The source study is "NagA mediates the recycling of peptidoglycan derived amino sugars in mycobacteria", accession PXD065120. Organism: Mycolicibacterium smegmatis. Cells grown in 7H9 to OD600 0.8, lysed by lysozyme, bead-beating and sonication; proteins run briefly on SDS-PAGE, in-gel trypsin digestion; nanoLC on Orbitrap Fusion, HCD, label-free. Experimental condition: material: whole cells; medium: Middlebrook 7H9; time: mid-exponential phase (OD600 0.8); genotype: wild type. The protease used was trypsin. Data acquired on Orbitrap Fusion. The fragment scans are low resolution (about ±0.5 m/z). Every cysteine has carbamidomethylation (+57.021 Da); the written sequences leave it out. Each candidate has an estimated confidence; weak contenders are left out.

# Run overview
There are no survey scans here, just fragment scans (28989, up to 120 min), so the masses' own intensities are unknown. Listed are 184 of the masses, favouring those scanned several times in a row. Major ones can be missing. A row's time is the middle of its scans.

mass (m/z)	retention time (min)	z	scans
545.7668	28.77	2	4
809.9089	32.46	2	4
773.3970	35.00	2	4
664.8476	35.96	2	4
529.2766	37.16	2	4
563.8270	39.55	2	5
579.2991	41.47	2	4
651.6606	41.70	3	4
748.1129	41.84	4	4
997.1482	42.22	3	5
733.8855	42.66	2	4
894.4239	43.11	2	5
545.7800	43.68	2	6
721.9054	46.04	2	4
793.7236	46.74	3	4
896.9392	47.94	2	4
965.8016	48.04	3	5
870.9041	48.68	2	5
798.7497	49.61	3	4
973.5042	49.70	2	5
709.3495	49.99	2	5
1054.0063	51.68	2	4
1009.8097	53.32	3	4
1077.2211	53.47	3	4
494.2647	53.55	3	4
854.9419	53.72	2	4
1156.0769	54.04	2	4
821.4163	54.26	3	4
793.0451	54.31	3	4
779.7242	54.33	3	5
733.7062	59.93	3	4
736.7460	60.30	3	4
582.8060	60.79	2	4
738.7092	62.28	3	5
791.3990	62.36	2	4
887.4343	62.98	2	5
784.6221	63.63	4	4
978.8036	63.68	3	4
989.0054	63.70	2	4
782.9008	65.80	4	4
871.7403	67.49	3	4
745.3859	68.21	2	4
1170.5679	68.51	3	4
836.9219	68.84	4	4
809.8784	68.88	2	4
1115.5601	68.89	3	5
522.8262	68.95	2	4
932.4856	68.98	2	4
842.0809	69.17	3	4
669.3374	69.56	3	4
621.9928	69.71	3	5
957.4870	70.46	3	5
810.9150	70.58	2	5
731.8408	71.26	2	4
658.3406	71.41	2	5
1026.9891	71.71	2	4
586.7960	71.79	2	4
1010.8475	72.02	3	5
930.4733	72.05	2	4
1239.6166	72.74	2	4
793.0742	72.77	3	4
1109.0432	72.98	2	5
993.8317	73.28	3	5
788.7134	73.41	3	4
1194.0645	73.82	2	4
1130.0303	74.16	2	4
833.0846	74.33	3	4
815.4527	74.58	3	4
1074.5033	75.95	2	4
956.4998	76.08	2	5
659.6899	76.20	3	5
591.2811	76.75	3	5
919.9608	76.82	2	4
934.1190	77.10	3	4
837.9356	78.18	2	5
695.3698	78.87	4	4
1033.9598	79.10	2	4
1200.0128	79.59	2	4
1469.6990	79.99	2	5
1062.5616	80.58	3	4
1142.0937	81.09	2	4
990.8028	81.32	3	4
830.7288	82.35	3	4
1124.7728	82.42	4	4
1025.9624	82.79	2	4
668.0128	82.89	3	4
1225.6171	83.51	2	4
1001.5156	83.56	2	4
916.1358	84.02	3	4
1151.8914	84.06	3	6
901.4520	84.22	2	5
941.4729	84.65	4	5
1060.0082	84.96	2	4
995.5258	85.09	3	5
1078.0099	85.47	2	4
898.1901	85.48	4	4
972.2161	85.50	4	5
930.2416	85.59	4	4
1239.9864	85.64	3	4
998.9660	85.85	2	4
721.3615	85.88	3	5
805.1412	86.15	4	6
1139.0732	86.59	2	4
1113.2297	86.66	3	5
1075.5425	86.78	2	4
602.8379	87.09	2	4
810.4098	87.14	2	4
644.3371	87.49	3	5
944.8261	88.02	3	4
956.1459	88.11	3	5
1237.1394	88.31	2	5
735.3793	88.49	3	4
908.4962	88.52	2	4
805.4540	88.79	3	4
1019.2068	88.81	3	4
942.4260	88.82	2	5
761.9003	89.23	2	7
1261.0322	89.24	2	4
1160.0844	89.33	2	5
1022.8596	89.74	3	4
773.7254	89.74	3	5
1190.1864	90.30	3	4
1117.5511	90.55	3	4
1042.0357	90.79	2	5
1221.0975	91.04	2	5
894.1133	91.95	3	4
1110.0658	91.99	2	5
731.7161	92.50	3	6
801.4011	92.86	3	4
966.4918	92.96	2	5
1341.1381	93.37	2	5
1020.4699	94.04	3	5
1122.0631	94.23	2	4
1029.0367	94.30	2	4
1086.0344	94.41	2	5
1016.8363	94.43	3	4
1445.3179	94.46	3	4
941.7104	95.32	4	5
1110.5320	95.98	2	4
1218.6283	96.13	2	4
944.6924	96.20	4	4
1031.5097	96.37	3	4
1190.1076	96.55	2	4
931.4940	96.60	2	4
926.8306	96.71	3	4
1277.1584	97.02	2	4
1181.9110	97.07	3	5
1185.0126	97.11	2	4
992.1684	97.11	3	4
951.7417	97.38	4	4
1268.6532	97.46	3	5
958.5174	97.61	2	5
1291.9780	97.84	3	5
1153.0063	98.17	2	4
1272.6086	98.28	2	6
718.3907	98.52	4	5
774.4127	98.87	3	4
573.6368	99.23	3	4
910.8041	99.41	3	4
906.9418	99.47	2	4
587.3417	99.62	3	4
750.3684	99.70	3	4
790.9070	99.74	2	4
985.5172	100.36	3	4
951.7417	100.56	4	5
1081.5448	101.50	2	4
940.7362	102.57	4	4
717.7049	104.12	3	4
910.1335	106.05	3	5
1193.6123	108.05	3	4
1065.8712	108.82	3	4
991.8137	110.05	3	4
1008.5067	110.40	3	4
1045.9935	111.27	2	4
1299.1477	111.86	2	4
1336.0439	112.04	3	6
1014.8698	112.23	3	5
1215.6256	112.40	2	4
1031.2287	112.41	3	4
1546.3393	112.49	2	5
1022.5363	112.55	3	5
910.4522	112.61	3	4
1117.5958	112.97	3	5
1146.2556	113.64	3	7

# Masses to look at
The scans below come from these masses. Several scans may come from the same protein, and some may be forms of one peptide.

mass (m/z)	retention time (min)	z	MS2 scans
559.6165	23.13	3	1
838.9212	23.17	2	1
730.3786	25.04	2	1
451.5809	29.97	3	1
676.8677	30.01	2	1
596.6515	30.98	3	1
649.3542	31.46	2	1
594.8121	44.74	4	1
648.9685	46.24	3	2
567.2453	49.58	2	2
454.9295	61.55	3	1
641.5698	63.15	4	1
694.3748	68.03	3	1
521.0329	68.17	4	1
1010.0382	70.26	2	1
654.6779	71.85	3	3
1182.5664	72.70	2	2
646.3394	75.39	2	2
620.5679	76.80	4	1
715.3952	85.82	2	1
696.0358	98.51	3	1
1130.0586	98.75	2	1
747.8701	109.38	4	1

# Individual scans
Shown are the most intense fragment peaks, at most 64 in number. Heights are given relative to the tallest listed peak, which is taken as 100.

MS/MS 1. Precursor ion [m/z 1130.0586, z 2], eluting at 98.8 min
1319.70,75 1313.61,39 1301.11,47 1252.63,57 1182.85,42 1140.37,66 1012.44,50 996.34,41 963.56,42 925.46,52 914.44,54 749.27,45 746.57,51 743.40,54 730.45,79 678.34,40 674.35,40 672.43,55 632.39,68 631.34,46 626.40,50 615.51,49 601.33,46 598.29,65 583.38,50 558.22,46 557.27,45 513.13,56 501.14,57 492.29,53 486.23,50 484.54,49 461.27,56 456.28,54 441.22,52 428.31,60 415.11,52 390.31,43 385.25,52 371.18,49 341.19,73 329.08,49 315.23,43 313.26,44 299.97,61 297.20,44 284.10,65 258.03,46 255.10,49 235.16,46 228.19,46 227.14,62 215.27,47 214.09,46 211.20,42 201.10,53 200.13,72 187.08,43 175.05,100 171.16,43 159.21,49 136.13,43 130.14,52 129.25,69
Peaks accounted for: y1 = 175.05, y4 = 390.31, y5 = 461.27, y7 = 631.34, y8 = 730.45, b3 = 258.03, b5 = 486.23, b6 = 601.33, b7 = 672.43
Best candidate: AADDLDAIGVSADDTVVGLAASGR
Conf.: highly likely

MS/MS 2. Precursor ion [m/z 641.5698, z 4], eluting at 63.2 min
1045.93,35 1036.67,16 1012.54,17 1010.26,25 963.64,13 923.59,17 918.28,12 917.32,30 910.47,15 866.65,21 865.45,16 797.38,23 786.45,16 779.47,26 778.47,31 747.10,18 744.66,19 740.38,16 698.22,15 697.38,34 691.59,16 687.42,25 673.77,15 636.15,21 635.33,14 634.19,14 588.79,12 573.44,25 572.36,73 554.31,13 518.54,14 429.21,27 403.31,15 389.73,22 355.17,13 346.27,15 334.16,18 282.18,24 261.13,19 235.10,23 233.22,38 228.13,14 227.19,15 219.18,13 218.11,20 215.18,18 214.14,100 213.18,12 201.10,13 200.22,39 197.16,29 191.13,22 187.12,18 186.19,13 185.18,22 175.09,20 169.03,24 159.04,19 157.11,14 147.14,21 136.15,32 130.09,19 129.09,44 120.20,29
Peaks accounted for: y1 = 147.14, y2 = 218.11, y3 = 346.27, y5 = 572.36, y6 = 687.42, y7 = 786.45, y8 = 923.59, y9 = 1036.67, y12^2 = 744.66, y14^2 = 866.65, y15^2 = 917.32, y17^2 = 1010.26, y18^2 = 1045.93, b2 = 214.14, y1-H2O = 129.09, y2-H2O = 200.22, y5-H2O = 554.31, b2-NH3 = 197.16, b18^3 or y18^3 = 697.38, immonium F = 120.20, immonium W = 159.04, y5 13C = 573.44
Best candidate: VNLFADATEDHQWIHVDPEKAK
Conf.: almost certain

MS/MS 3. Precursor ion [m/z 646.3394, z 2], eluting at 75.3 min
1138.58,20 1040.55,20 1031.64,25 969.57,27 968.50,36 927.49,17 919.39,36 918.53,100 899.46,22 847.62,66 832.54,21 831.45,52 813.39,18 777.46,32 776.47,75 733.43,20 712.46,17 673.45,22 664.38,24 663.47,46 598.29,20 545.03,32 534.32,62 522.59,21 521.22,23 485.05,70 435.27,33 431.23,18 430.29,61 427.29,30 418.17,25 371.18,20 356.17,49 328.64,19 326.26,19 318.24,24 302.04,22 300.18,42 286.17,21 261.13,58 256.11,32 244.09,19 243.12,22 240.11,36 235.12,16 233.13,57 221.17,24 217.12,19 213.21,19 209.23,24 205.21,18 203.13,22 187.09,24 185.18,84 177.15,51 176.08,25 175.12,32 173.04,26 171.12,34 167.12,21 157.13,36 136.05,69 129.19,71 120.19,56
Peaks accounted for: y1 = 175.12, y3 = 435.27, y4 = 534.32, y5 = 663.47, y6 = 776.47, y7 = 847.62, y8 = 918.53, y9 = 1031.64, b2 = 261.13, y1-H2O = 157.13, y3-NH3 = 418.17, b2-H2O = 243.12, b3-H2O = 356.17, b4-H2O = 427.29, a2 = 233.13, immonium Y = 136.05, y5 13C = 664.38, y6 13C = 777.46, y8 13C = 919.39
Best candidate: EMLAAIEVPYR
Conf.: almost certain

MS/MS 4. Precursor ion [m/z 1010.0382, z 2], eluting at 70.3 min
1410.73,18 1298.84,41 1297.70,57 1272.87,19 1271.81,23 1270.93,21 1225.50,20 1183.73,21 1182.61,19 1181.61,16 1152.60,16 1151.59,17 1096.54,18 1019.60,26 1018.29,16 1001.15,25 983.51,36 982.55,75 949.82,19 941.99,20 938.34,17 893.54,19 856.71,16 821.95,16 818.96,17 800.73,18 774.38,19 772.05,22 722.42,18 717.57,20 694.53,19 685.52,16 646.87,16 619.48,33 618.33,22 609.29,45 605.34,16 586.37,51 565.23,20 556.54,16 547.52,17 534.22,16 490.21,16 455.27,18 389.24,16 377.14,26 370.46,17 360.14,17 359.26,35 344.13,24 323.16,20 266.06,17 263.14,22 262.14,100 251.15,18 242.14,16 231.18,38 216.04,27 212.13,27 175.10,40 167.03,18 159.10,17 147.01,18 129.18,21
Peaks accounted for: y1 = 175.10, y2 = 262.14, y3 = 359.26, y5 = 586.37, y9 = 982.55, y11 = 1182.61, y12 = 1297.70, y13 = 1410.73, b2 = 231.18, b3 = 344.13, b6 = 609.29, b7 = 722.42, b9 = 938.34, b14^2 = 717.57, b10-H2O = 1019.60, y4-NH3 or b5-NH3 = 455.27, y14^2 or b15^2 = 774.38, parent-H2O^2 = 1001.15, y9 13C = 983.51, y12 13C = 1298.84
Best candidate: VMLAGHIDTVPIADNLPSR
Conf.: almost certain

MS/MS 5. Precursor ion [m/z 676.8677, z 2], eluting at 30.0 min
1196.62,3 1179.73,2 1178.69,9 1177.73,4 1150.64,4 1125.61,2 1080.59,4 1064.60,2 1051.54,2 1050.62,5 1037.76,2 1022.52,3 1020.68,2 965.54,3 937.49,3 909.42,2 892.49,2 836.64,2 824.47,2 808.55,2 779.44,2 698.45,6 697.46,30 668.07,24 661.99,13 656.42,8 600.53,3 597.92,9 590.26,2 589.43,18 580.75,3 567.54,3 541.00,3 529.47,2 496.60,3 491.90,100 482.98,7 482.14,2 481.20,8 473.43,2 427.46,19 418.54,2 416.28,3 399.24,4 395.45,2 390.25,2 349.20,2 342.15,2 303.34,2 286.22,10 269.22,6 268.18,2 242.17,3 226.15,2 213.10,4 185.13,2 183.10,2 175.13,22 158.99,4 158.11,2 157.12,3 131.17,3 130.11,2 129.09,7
Peaks accounted for: y1 = 175.13, y3 = 416.28, y4 = 529.47, y5 = 600.53, y6 = 697.46, y7^2 = 427.46, y8^2 = 491.90, y10^2 = 597.92, b2 = 158.99, b6 = 656.42, b8 = 824.47, b9 = 937.49, b10 = 1050.62, b11 = 1178.69, y1-H2O = 157.12, y2-NH3 = 286.22, y3-NH3 = 399.24, y8-NH3 = 965.54, y9-NH3 = 1080.59, y10-NH3 = 1177.73, a2 = 131.17, a11 = 1150.64, parent-H2O^2 = 668.07, y6 13C = 698.45, b10 13C = 1051.54, b11 13C = 1179.73
Best candidate: ASPDERPALLQR
Conf.: almost certain

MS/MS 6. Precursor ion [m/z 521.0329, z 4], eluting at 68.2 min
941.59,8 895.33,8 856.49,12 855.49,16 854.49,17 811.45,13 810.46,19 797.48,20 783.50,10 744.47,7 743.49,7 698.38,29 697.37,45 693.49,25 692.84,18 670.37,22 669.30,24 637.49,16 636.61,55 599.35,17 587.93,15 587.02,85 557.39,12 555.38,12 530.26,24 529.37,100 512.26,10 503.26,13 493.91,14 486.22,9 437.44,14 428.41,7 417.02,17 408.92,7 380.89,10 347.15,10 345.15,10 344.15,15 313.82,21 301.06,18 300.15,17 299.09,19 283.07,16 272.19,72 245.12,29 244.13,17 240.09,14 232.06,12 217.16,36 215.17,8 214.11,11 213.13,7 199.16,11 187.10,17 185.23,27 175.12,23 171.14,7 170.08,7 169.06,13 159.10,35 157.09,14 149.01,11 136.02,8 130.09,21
Peaks accounted for: y1 = 175.12, y4 = 503.26, y7^2 = 380.89, y8^2 = 437.44, y9^2 = 493.91, y11^2 = 587.02, y12^2 = 636.61, y13^2 = 692.84, b6^2 = 313.82, b7 = 697.37, b8 = 810.46, y7-NH3 = 743.49, y14^3 or y4-NH3 = 486.22, b5 or y10^2 = 529.37
Best candidate: ARGEDPALVDALLAADTARR
Conf.: almost certain

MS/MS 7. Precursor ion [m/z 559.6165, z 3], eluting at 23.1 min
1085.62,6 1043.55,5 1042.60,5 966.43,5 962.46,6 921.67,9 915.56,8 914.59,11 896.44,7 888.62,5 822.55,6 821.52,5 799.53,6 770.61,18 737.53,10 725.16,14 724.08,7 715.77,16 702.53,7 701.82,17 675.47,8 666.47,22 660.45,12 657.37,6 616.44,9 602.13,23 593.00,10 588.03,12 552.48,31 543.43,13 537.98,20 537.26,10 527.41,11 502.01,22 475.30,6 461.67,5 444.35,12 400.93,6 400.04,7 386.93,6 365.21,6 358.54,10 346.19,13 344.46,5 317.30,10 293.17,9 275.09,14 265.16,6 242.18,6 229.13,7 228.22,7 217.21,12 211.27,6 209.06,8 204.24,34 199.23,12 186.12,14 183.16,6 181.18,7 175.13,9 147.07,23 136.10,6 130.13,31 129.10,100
Peaks accounted for: y1 = 147.07, y2 = 204.24, y3 = 275.09, y4 = 346.19, y5 = 475.30, y7 = 675.47, y10 = 962.46, y16^2 = 770.61, b2 = 209.06, b3 = 365.21, b3^2 = 183.16, b6 = 616.44, b7^2 = 358.54, b10^2 = 502.01, b11^2 = 552.48, b12^2 = 602.13, b13^2 = 666.47, b14^2 = 701.82, b15^2 = 737.53, y1-H2O = 129.10, y2-H2O = 186.12, b11-H2O^2 = 543.43, b12-H2O^2 = 593.00, a2 = 181.18
Best candidate: HARPPGVGDDTVEAAGK
Conf.: almost certain

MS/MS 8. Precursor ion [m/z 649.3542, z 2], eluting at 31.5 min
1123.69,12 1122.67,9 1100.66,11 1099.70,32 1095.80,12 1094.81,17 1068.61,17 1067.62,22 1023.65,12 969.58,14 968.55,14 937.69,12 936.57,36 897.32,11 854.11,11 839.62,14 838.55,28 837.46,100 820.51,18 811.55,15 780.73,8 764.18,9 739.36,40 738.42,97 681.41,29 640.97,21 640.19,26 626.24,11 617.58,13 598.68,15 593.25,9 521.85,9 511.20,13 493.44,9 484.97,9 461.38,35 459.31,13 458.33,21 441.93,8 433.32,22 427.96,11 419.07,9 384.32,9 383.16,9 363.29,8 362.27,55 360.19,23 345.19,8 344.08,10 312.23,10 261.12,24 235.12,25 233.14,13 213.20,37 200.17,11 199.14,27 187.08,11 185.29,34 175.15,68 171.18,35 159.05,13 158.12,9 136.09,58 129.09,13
Peaks accounted for: y1 = 175.15, y3 = 383.16, y4 = 511.20, y6 = 681.41, y7 = 738.42, y8 = 837.46, y9 = 936.57, y10 = 1099.70, b2 = 199.14, b3 = 362.27, b4 = 461.38, b11 = 1123.69, y1-NH3 = 158.12, y8-NH3 = 820.51, a2 = 171.18, a4 = 433.32, immonium Y = 136.09, b3 13C = 363.29, y7 13C = 739.36, y8 13C = 838.55, y9 13C = 937.69, y10 13C = 1100.66
Best candidate: TPYVVGGLQHAR
Conf.: almost certain

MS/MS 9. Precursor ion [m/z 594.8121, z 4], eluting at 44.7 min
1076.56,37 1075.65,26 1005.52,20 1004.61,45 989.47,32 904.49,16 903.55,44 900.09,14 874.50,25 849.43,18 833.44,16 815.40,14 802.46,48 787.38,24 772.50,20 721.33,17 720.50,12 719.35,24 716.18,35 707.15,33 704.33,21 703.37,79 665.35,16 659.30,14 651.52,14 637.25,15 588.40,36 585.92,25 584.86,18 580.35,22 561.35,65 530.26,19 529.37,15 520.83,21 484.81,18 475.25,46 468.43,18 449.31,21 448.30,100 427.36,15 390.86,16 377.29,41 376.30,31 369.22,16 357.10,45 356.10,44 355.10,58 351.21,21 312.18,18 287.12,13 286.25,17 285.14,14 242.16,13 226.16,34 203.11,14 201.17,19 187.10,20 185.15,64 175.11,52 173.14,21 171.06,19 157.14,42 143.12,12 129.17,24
Peaks accounted for: y1 = 175.11, y3 = 377.29, y4 = 448.30, y5 = 561.35, y7 = 719.35, y8 = 833.44, b6 = 721.33, b7 = 849.43, b12^2 = 665.35, b14^2 = 772.50, y1-H2O = 157.14, y8-H2O = 815.40, b6-H2O = 703.37, y14^2 or b13^2 = 716.18, y4 13C = 449.31, y7 13C = 720.50
Best candidate: YRDDNGKPQIAATLNGTLATTR
Conf.: almost certain

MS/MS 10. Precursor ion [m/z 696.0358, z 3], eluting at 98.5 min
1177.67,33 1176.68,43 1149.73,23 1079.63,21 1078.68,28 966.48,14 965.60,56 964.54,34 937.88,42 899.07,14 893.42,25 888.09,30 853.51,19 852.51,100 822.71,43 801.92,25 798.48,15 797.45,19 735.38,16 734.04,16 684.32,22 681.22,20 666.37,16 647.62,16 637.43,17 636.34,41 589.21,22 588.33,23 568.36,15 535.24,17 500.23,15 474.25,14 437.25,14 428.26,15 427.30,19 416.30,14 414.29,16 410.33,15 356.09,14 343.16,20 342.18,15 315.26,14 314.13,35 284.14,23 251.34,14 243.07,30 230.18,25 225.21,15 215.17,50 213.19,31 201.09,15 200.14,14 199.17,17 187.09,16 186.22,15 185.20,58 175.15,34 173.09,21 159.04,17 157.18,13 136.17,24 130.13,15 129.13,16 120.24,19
Peaks accounted for: y1 = 175.15, y4 = 535.24, y5 = 636.34, y6 = 735.38, y8 = 893.42, y9 = 964.54, y11 = 1176.68, b4 = 343.16, b9 = 797.45, a2 = 201.09, immonium F = 120.24, y5 13C = 637.43, y11 13C = 1177.67
Best candidate: IDGGIAGNVIPDAASVTVNFR
Conf.: almost certain

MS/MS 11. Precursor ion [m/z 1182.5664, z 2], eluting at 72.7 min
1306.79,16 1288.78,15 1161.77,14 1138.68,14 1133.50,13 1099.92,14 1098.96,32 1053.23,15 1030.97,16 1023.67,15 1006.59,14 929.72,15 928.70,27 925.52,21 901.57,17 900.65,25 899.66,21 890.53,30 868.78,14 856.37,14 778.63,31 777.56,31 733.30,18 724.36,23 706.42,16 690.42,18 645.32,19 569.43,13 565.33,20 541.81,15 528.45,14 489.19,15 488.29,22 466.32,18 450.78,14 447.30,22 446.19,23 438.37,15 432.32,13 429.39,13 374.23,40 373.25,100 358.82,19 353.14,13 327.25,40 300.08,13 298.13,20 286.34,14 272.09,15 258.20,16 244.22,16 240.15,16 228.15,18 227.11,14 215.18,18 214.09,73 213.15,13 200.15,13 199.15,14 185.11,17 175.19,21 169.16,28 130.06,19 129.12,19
Relative to scan 2, this peptide measures about 199.13 Da lighter. Shared peaks include that scan's b2. Moved by the same mass: scan 2's y5 to 373.25 (y3 here), y6 to 488.29 (y4 here), y8 to 724.36 (y6 here).
Peaks accounted for: y3 = 373.25, y4 = 488.29, y6 = 724.36, y8 = 1023.67, y10 = 1288.78, b2 = 214.09, b3 = 327.25, y1-H2O = 129.12, y2-H2O = 258.20, y6-H2O = 706.42
Best candidate: VNLFADATEDHQWIHVDPEK
Conf.: highly likely

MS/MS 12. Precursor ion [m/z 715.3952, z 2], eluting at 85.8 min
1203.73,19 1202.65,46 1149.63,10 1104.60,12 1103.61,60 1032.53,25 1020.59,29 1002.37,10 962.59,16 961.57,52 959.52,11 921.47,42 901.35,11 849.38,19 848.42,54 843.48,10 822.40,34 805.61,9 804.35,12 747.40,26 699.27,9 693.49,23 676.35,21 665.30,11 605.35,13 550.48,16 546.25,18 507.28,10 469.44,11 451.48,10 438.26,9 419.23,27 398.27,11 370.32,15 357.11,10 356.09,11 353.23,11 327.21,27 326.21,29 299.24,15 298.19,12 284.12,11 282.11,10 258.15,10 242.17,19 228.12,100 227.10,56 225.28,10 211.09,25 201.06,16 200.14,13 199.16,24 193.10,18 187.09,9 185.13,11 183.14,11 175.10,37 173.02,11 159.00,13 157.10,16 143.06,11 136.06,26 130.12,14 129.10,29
Peaks accounted for: y1 = 175.10, y3 = 419.23, y5 = 605.35, y6 = 676.35, y7 = 747.40, y8 = 848.42, y9 = 961.57, y10 = 1032.53, y11 = 1103.61, y12 = 1202.65, b2 = 228.12, b3 = 327.21, b4 = 398.27, y1-H2O = 157.10, b2-NH3 = 211.09, b7-H2O = 665.30, a3 = 299.24, a4 = 370.32, y8 13C = 849.38, y9 13C = 962.59, y11 13C = 1104.60, y12 13C = 1203.73
Best candidate: VQVAAITAAADMLR
Conf.: almost certain

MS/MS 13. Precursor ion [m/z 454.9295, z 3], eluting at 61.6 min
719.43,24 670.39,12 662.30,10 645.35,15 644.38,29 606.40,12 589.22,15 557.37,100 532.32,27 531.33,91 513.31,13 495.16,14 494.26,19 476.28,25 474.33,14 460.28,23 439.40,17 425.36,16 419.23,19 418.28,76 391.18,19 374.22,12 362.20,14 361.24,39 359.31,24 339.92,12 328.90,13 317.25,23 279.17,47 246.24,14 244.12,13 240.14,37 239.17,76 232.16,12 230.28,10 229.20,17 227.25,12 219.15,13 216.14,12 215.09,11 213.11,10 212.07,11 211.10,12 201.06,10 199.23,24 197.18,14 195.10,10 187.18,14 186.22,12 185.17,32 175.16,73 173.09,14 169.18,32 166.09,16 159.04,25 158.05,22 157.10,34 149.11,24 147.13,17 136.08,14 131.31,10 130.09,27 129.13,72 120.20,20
Peaks accounted for: y1 = 175.16, y2 = 246.24, y3 = 317.25, y4 = 418.28, y5 = 531.33, y6 = 644.38, b2 = 216.14, b5 = 606.40, b6 = 719.43, y1-H2O = 157.10, y2-NH3 = 229.20, y5-H2O = 513.31, b4-H2O = 460.28, immonium F = 120.20, y4 13C = 419.23, y5 13C = 532.32, y6 13C = 645.35
Best candidate: SKFDQLLLTAAR
Conf.: almost certain

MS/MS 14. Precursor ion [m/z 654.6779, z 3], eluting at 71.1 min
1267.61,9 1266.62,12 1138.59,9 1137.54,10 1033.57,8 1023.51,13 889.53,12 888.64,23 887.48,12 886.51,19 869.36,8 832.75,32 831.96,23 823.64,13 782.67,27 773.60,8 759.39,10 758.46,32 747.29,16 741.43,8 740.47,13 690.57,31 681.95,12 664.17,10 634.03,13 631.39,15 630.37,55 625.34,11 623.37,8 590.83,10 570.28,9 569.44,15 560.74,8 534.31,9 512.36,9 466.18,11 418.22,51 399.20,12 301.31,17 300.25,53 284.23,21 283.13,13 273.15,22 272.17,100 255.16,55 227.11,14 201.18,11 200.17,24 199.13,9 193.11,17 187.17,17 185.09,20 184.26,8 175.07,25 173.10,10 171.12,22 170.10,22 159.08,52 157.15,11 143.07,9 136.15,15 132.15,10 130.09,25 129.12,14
Peaks accounted for: y1 = 175.07, y4 = 418.22, y6 = 630.37, y7 = 758.46, y8 = 886.51, y9 = 1023.51, y9^2 = 512.36, y10 = 1137.54, y10^2 = 569.44, y11 = 1266.62, y11^2 = 634.03, y12^2 = 690.57, y14^2 = 782.67, y15^2 = 831.96, y16^2 = 888.64, b2 = 300.25, b3 = 399.20, y1-H2O = 157.15, y7-H2O = 740.47, y8-NH3 = 869.36, a2 = 272.17, immonium W = 159.08, y6 13C = 631.39, y7 13C = 759.39, y8 13C = 887.48, y10 13C = 1138.59, y11 13C = 1267.61
Best candidate: WLVAILENHQQPDGSVR
Conf.: almost certain

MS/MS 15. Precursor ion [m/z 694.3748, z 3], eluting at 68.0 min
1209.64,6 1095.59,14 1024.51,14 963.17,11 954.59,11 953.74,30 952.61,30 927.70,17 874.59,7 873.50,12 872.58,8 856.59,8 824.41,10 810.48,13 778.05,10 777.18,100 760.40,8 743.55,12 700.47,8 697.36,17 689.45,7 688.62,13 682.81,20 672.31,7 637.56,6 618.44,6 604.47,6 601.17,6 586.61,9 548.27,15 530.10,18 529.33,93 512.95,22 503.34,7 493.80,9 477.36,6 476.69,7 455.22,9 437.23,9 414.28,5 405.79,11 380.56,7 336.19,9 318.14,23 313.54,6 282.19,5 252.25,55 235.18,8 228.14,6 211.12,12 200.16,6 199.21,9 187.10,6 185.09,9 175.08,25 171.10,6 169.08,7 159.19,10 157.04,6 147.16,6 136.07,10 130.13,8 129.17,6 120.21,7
The same neutral mass as scan 6, in a different charge state and at about the same time. Recurring here: that scan's b7, b8, y1, y4, y8^2 and y9^2.
Peaks accounted for: y1 = 175.08, y4 = 503.34, y4^2 = 252.25, y5 = 618.44, y7 = 760.40, y8 = 873.50, y8^2 = 437.23, y9^2 = 493.80, y15^2 = 777.18, y18^2 = 927.70, b2 = 228.14, b4 = 414.28, b7 = 697.36, b8 = 810.48, b8^2 = 405.79, b9^2 = 455.22, b10 = 1024.51, b10^2 = 512.95, b11 = 1095.59, b11^2 = 548.27, y6-NH3 = 672.31, y8-NH3 = 856.59, b2-NH3 = 211.12, y10^2 or b5 = 529.33, y8 13C = 874.59
Best candidate: ARGEDPALVDALLAADTARR
Conf.: almost certain

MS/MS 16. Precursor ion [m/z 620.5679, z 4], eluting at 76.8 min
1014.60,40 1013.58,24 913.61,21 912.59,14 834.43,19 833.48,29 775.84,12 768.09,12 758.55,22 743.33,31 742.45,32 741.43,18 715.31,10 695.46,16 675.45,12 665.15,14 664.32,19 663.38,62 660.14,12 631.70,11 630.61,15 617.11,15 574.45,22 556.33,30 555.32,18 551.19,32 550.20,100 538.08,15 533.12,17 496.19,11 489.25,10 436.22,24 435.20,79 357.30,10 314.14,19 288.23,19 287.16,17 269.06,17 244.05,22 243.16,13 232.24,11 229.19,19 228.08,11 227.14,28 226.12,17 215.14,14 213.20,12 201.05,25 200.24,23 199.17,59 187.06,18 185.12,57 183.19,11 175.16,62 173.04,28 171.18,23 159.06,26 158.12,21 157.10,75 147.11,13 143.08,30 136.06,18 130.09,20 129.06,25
Peaks accounted for: y1 = 175.16, y3 = 435.20, y4 = 550.20, y5 = 663.38, y7 = 833.48, b2 = 185.12, b3 = 314.14, b10^2 = 574.45, y2-NH3 = 287.16, b14-H2O^2 = 758.55, a2 or y1-H2O = 157.10, y3 13C = 436.22, y4 13C = 551.19, y5 13C = 664.32, y7 13C = 834.43
Best candidate: AIENPKDHLELGESLGLIDMER
Conf.: almost certain

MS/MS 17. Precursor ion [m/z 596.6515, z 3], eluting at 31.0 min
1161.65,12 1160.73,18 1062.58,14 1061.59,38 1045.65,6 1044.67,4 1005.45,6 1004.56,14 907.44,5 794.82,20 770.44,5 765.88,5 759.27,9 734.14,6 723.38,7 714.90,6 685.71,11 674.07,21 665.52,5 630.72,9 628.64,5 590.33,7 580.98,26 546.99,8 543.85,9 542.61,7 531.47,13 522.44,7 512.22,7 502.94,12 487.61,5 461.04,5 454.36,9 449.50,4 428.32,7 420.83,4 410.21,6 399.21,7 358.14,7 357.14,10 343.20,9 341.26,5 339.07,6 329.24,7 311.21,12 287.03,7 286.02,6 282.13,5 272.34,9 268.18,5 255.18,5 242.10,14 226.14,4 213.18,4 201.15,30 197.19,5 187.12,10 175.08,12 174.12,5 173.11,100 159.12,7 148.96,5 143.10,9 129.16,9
Peaks accounted for: y1 = 175.08, y3 = 399.21, y4 = 512.22, y6 = 770.44, y7 = 907.44, y7^2 = 454.36, y8 = 1004.56, y8^2 = 502.94, y9 = 1061.59, y9^2 = 531.47, y10 = 1160.73, y10^2 = 580.98, y11^2 = 630.72, y12^2 = 674.07, y13^2 = 723.38, y14^2 = 759.27, y15^2 = 794.82, b2 = 201.15, b3 = 272.34, b4 = 343.20, a2 = 173.11, y8 13C = 1005.45, y9 13C = 1062.58, y10 13C = 1161.65
Best candidate: TVAAVSVVGPHEEIHSR
Conf.: almost certain

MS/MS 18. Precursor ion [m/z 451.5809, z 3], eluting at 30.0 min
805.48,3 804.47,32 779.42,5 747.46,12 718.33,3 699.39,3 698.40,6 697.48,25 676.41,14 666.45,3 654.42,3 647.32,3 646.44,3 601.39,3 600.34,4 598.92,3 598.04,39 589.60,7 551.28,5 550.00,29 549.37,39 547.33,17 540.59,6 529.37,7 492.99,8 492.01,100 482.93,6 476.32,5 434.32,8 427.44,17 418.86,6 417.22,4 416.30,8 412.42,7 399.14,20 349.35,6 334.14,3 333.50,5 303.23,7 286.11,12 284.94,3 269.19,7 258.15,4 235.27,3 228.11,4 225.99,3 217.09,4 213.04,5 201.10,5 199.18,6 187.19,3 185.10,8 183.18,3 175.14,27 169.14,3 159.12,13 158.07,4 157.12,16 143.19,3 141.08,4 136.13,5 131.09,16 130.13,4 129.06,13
The same neutral mass as scan 5, in a different charge state and at about the same time. The peaks in common include that scan's y1, y3, y4, y5, y6, y7^2, y8^2 and y10^2.
Peaks accounted for: y1 = 175.14, y2 = 303.23, y3 = 416.30, y4 = 529.37, y5 = 600.34, y6 = 697.48, y6^2 = 349.35, y7^2 = 427.44, y8^2 = 492.01, y9^2 = 549.37, y10^2 = 598.04, b2 = 159.12, y1-H2O = 157.12, y2-NH3 = 286.11, b2-H2O = 141.08, a2 = 131.09, y6 13C = 698.40
Best candidate: ASPDERPALLQR
Conf.: almost certain

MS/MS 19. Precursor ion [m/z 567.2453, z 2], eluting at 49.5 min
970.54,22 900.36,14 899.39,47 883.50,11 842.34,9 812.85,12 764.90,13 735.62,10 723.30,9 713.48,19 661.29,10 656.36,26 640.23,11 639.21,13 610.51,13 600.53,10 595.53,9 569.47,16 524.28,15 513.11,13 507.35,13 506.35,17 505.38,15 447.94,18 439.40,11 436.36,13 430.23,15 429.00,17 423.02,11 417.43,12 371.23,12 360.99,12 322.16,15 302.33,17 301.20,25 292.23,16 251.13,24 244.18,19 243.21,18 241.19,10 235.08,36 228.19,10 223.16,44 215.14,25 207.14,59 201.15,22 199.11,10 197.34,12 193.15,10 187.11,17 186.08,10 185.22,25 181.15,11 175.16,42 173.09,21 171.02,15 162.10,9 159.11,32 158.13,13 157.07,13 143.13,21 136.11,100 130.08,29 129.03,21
Peaks accounted for: y1 = 175.16, y2 = 322.16, y5 = 656.36, y6 = 842.34, y7 = 899.39, y8 = 970.54, b2 = 235.08, b3 = 292.23, a2 = 207.14, immonium W = 159.11, y7 13C = 900.36
Best candidate: YAGWSSCFR
Conf.: almost certain

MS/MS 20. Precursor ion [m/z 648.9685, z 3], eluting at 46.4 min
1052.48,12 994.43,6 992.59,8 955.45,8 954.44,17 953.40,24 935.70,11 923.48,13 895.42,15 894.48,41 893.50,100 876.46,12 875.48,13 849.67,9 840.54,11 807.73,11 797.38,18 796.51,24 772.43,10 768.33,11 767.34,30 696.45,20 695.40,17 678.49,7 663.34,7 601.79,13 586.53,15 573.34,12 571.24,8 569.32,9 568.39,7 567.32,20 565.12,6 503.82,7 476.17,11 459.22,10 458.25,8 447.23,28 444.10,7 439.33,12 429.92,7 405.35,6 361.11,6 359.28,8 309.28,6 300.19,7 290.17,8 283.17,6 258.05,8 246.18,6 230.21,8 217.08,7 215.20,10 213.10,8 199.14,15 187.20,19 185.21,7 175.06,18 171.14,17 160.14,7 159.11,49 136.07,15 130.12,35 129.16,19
Peaks accounted for: y1 = 175.06, y3 = 439.33, y5 = 695.40, y6 = 796.51, y7 = 893.50, y7^2 = 447.23, y8 = 992.59, b5 = 696.45, b6 = 767.34, b7 = 953.40, b8 = 1052.48, y7-H2O = 875.48, y4 or b4 = 567.32, immonium Y = 136.07, immonium W = 159.11, b6 13C = 768.33, y7 13C = 894.48, b7 13C = 954.44
Best candidate: KYDCEAWVPTQQTYR
Conf.: almost certain

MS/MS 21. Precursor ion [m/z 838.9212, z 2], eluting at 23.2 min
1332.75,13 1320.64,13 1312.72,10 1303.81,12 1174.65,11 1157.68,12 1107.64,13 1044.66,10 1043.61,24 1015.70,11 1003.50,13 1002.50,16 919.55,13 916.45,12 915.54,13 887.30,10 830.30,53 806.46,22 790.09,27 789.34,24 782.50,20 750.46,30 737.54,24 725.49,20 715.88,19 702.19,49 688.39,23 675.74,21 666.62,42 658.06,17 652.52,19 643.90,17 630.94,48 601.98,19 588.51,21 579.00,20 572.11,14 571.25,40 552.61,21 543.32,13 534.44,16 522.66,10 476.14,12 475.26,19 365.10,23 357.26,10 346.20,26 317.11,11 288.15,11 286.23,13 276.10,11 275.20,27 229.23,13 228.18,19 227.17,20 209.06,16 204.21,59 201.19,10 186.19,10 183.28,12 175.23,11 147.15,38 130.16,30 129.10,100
The same neutral mass as scan 7, in a different charge state and at about the same time. Recurring here: that scan's b13^2, b14^2, b15^2, y1, y2, y3, y4 and y5.
Peaks accounted for: y1 = 147.15, y2 = 204.21, y3 = 275.20, y4 = 346.20, y5 = 475.26, y14 = 1312.72, b2 = 209.06, b3 = 365.10, b10 = 1002.50, b12^2 = 601.98, b13^2 = 666.62, b14^2 = 702.19, b15^2 = 737.54, y1-H2O = 129.10, y2-H2O = 186.19, a12 = 1174.65, parent-H2O^2 = 830.30, b10 13C = 1003.50
Best candidate: HARPPGVGDDTVEAAGK
Conf.: almost certain

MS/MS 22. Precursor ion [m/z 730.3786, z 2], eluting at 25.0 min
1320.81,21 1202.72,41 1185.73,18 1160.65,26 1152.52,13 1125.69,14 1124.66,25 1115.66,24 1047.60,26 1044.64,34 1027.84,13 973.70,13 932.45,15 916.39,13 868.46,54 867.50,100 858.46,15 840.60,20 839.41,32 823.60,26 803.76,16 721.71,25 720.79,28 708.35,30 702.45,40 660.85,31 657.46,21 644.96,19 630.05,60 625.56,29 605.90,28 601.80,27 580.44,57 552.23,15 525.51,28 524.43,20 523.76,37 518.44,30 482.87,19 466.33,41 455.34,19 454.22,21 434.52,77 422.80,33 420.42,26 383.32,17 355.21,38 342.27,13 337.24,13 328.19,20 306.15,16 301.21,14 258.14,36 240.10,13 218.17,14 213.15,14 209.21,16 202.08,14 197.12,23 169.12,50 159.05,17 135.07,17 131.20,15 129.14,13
Peaks accounted for: y7 = 858.46, y8 = 973.70, y9 = 1044.64, y10 = 1115.66, y11 = 1202.72, y11^2 = 601.80, b2 = 159.05, b3 = 258.14, b12 = 1185.73, b13^2 = 657.46, y1-H2O = 129.14, b3-H2O = 240.10, a2 = 131.20
Best candidate: SAVSAADNLRAEQK
Conf.: almost certain

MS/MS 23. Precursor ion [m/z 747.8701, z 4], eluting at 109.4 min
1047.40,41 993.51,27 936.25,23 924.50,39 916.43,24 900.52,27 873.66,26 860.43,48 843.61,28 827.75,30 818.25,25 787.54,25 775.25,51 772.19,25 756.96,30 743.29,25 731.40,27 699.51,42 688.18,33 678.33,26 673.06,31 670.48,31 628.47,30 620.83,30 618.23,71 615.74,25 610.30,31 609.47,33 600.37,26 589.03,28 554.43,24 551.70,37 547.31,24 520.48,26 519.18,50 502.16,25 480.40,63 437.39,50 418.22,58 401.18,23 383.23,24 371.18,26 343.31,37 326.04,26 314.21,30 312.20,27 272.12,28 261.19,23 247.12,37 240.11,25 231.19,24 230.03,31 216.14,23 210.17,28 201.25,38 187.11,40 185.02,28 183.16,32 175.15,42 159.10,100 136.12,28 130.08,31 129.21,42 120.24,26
Peaks accounted for: y1 = 175.15, y3 = 418.22, y4 = 519.18, y5 = 618.23, y7 = 860.43, b2 = 247.12, b7 = 775.25, y2-H2O = 272.12, y3-NH3 = 401.18, y4-NH3 = 502.16, immonium W = 159.10
Best candidate: VFDNLDALAAAAGTELGPTDWLEVTQDR
Conf.: highly likely

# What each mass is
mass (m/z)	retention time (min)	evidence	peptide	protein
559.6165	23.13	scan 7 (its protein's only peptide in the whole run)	HARPPGVGDDTVEAAGK	Uncharacterized protein (A0QUY0) (rests on one peptide)
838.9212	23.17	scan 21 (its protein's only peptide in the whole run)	HARPPGVGDDTVEAAGK	Uncharacterized protein (A0QUY0) (rests on one peptide)
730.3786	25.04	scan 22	SAVSAADNLRAEQK	serS
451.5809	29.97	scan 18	ASPDERPALLQR	serS
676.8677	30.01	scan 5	ASPDERPALLQR	serS
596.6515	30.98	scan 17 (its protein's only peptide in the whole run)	TVAAVSVVGPHEEIHSR	Transcriptional regulator, IclR family protein (A0QXR4) (rests on one peptide)
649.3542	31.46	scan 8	TPYVVGGLQHAR	murQ
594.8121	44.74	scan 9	YRDDNGKPQIAATLNGTLATTR	serS
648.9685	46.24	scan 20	KYDCEAWVPTQQTYR	serS
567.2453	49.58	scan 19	YAGWSSCFR	serS
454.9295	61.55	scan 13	SKFDQLLLTAAR	PAS/PAC sensor protein (I7FDL9)
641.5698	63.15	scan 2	VNLFADATEDHQWIHVDPEKAK	MaoC-like dehydratase (I7G7I0)
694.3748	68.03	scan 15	ARGEDPALVDALLAADTARR	serS
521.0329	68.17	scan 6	ARGEDPALVDALLAADTARR	serS
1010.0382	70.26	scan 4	VMLAGHIDTVPIADNLPSR	dapE
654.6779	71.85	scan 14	WLVAILENHQQPDGSVR	serS
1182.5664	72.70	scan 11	VNLFADATEDHQWIHVDPEK	MaoC-like dehydratase (I7G7I0)
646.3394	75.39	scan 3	EMLAAIEVPYR	serS
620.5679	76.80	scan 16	AIENPKDHLELGESLGLIDMER	serS
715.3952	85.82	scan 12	VQVAAITAAADMLR	dapE
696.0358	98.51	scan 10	IDGGIAGNVIPDAASVTVNFR	dapE
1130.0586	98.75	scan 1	AADDLDAIGVSADDTVVGLAASGR	murQ
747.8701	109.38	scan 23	VFDNLDALAAAAGTELGPTDWLEVTQDR	MaoC-like dehydratase (I7G7I0)

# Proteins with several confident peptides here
- Scans 1 and 8: 2 peptides of N-acetylmuramic acid 6-phosphate etherase (murQ, A0QNX1). These scans cover residues 120-155 of its 298 residues.
- Scans 2, 11 and 23: 3 peptides of MaoC-like dehydratase (MSMEI_2149, I7G7I0). These scans cover residues 3-52 of its 150 residues.
- Scans 3, 5, 6, 9, 14, 15, 16, 18, 19, 20 and 22: 9 peptides of Serine--tRNA ligase (serS, A0R638). These scans cover residues 20-53, 62-73, 129-150, 249-257, 303-313, 329-343 and 363-401 of its 417 residues.
- Scans 4, 10 and 12: 3 peptides of Succinyl-diaminopimelate desuccinylase (dapE, A0R2G4). These scans cover residues 65-83, 226-246 and 337-350 of its 355 residues.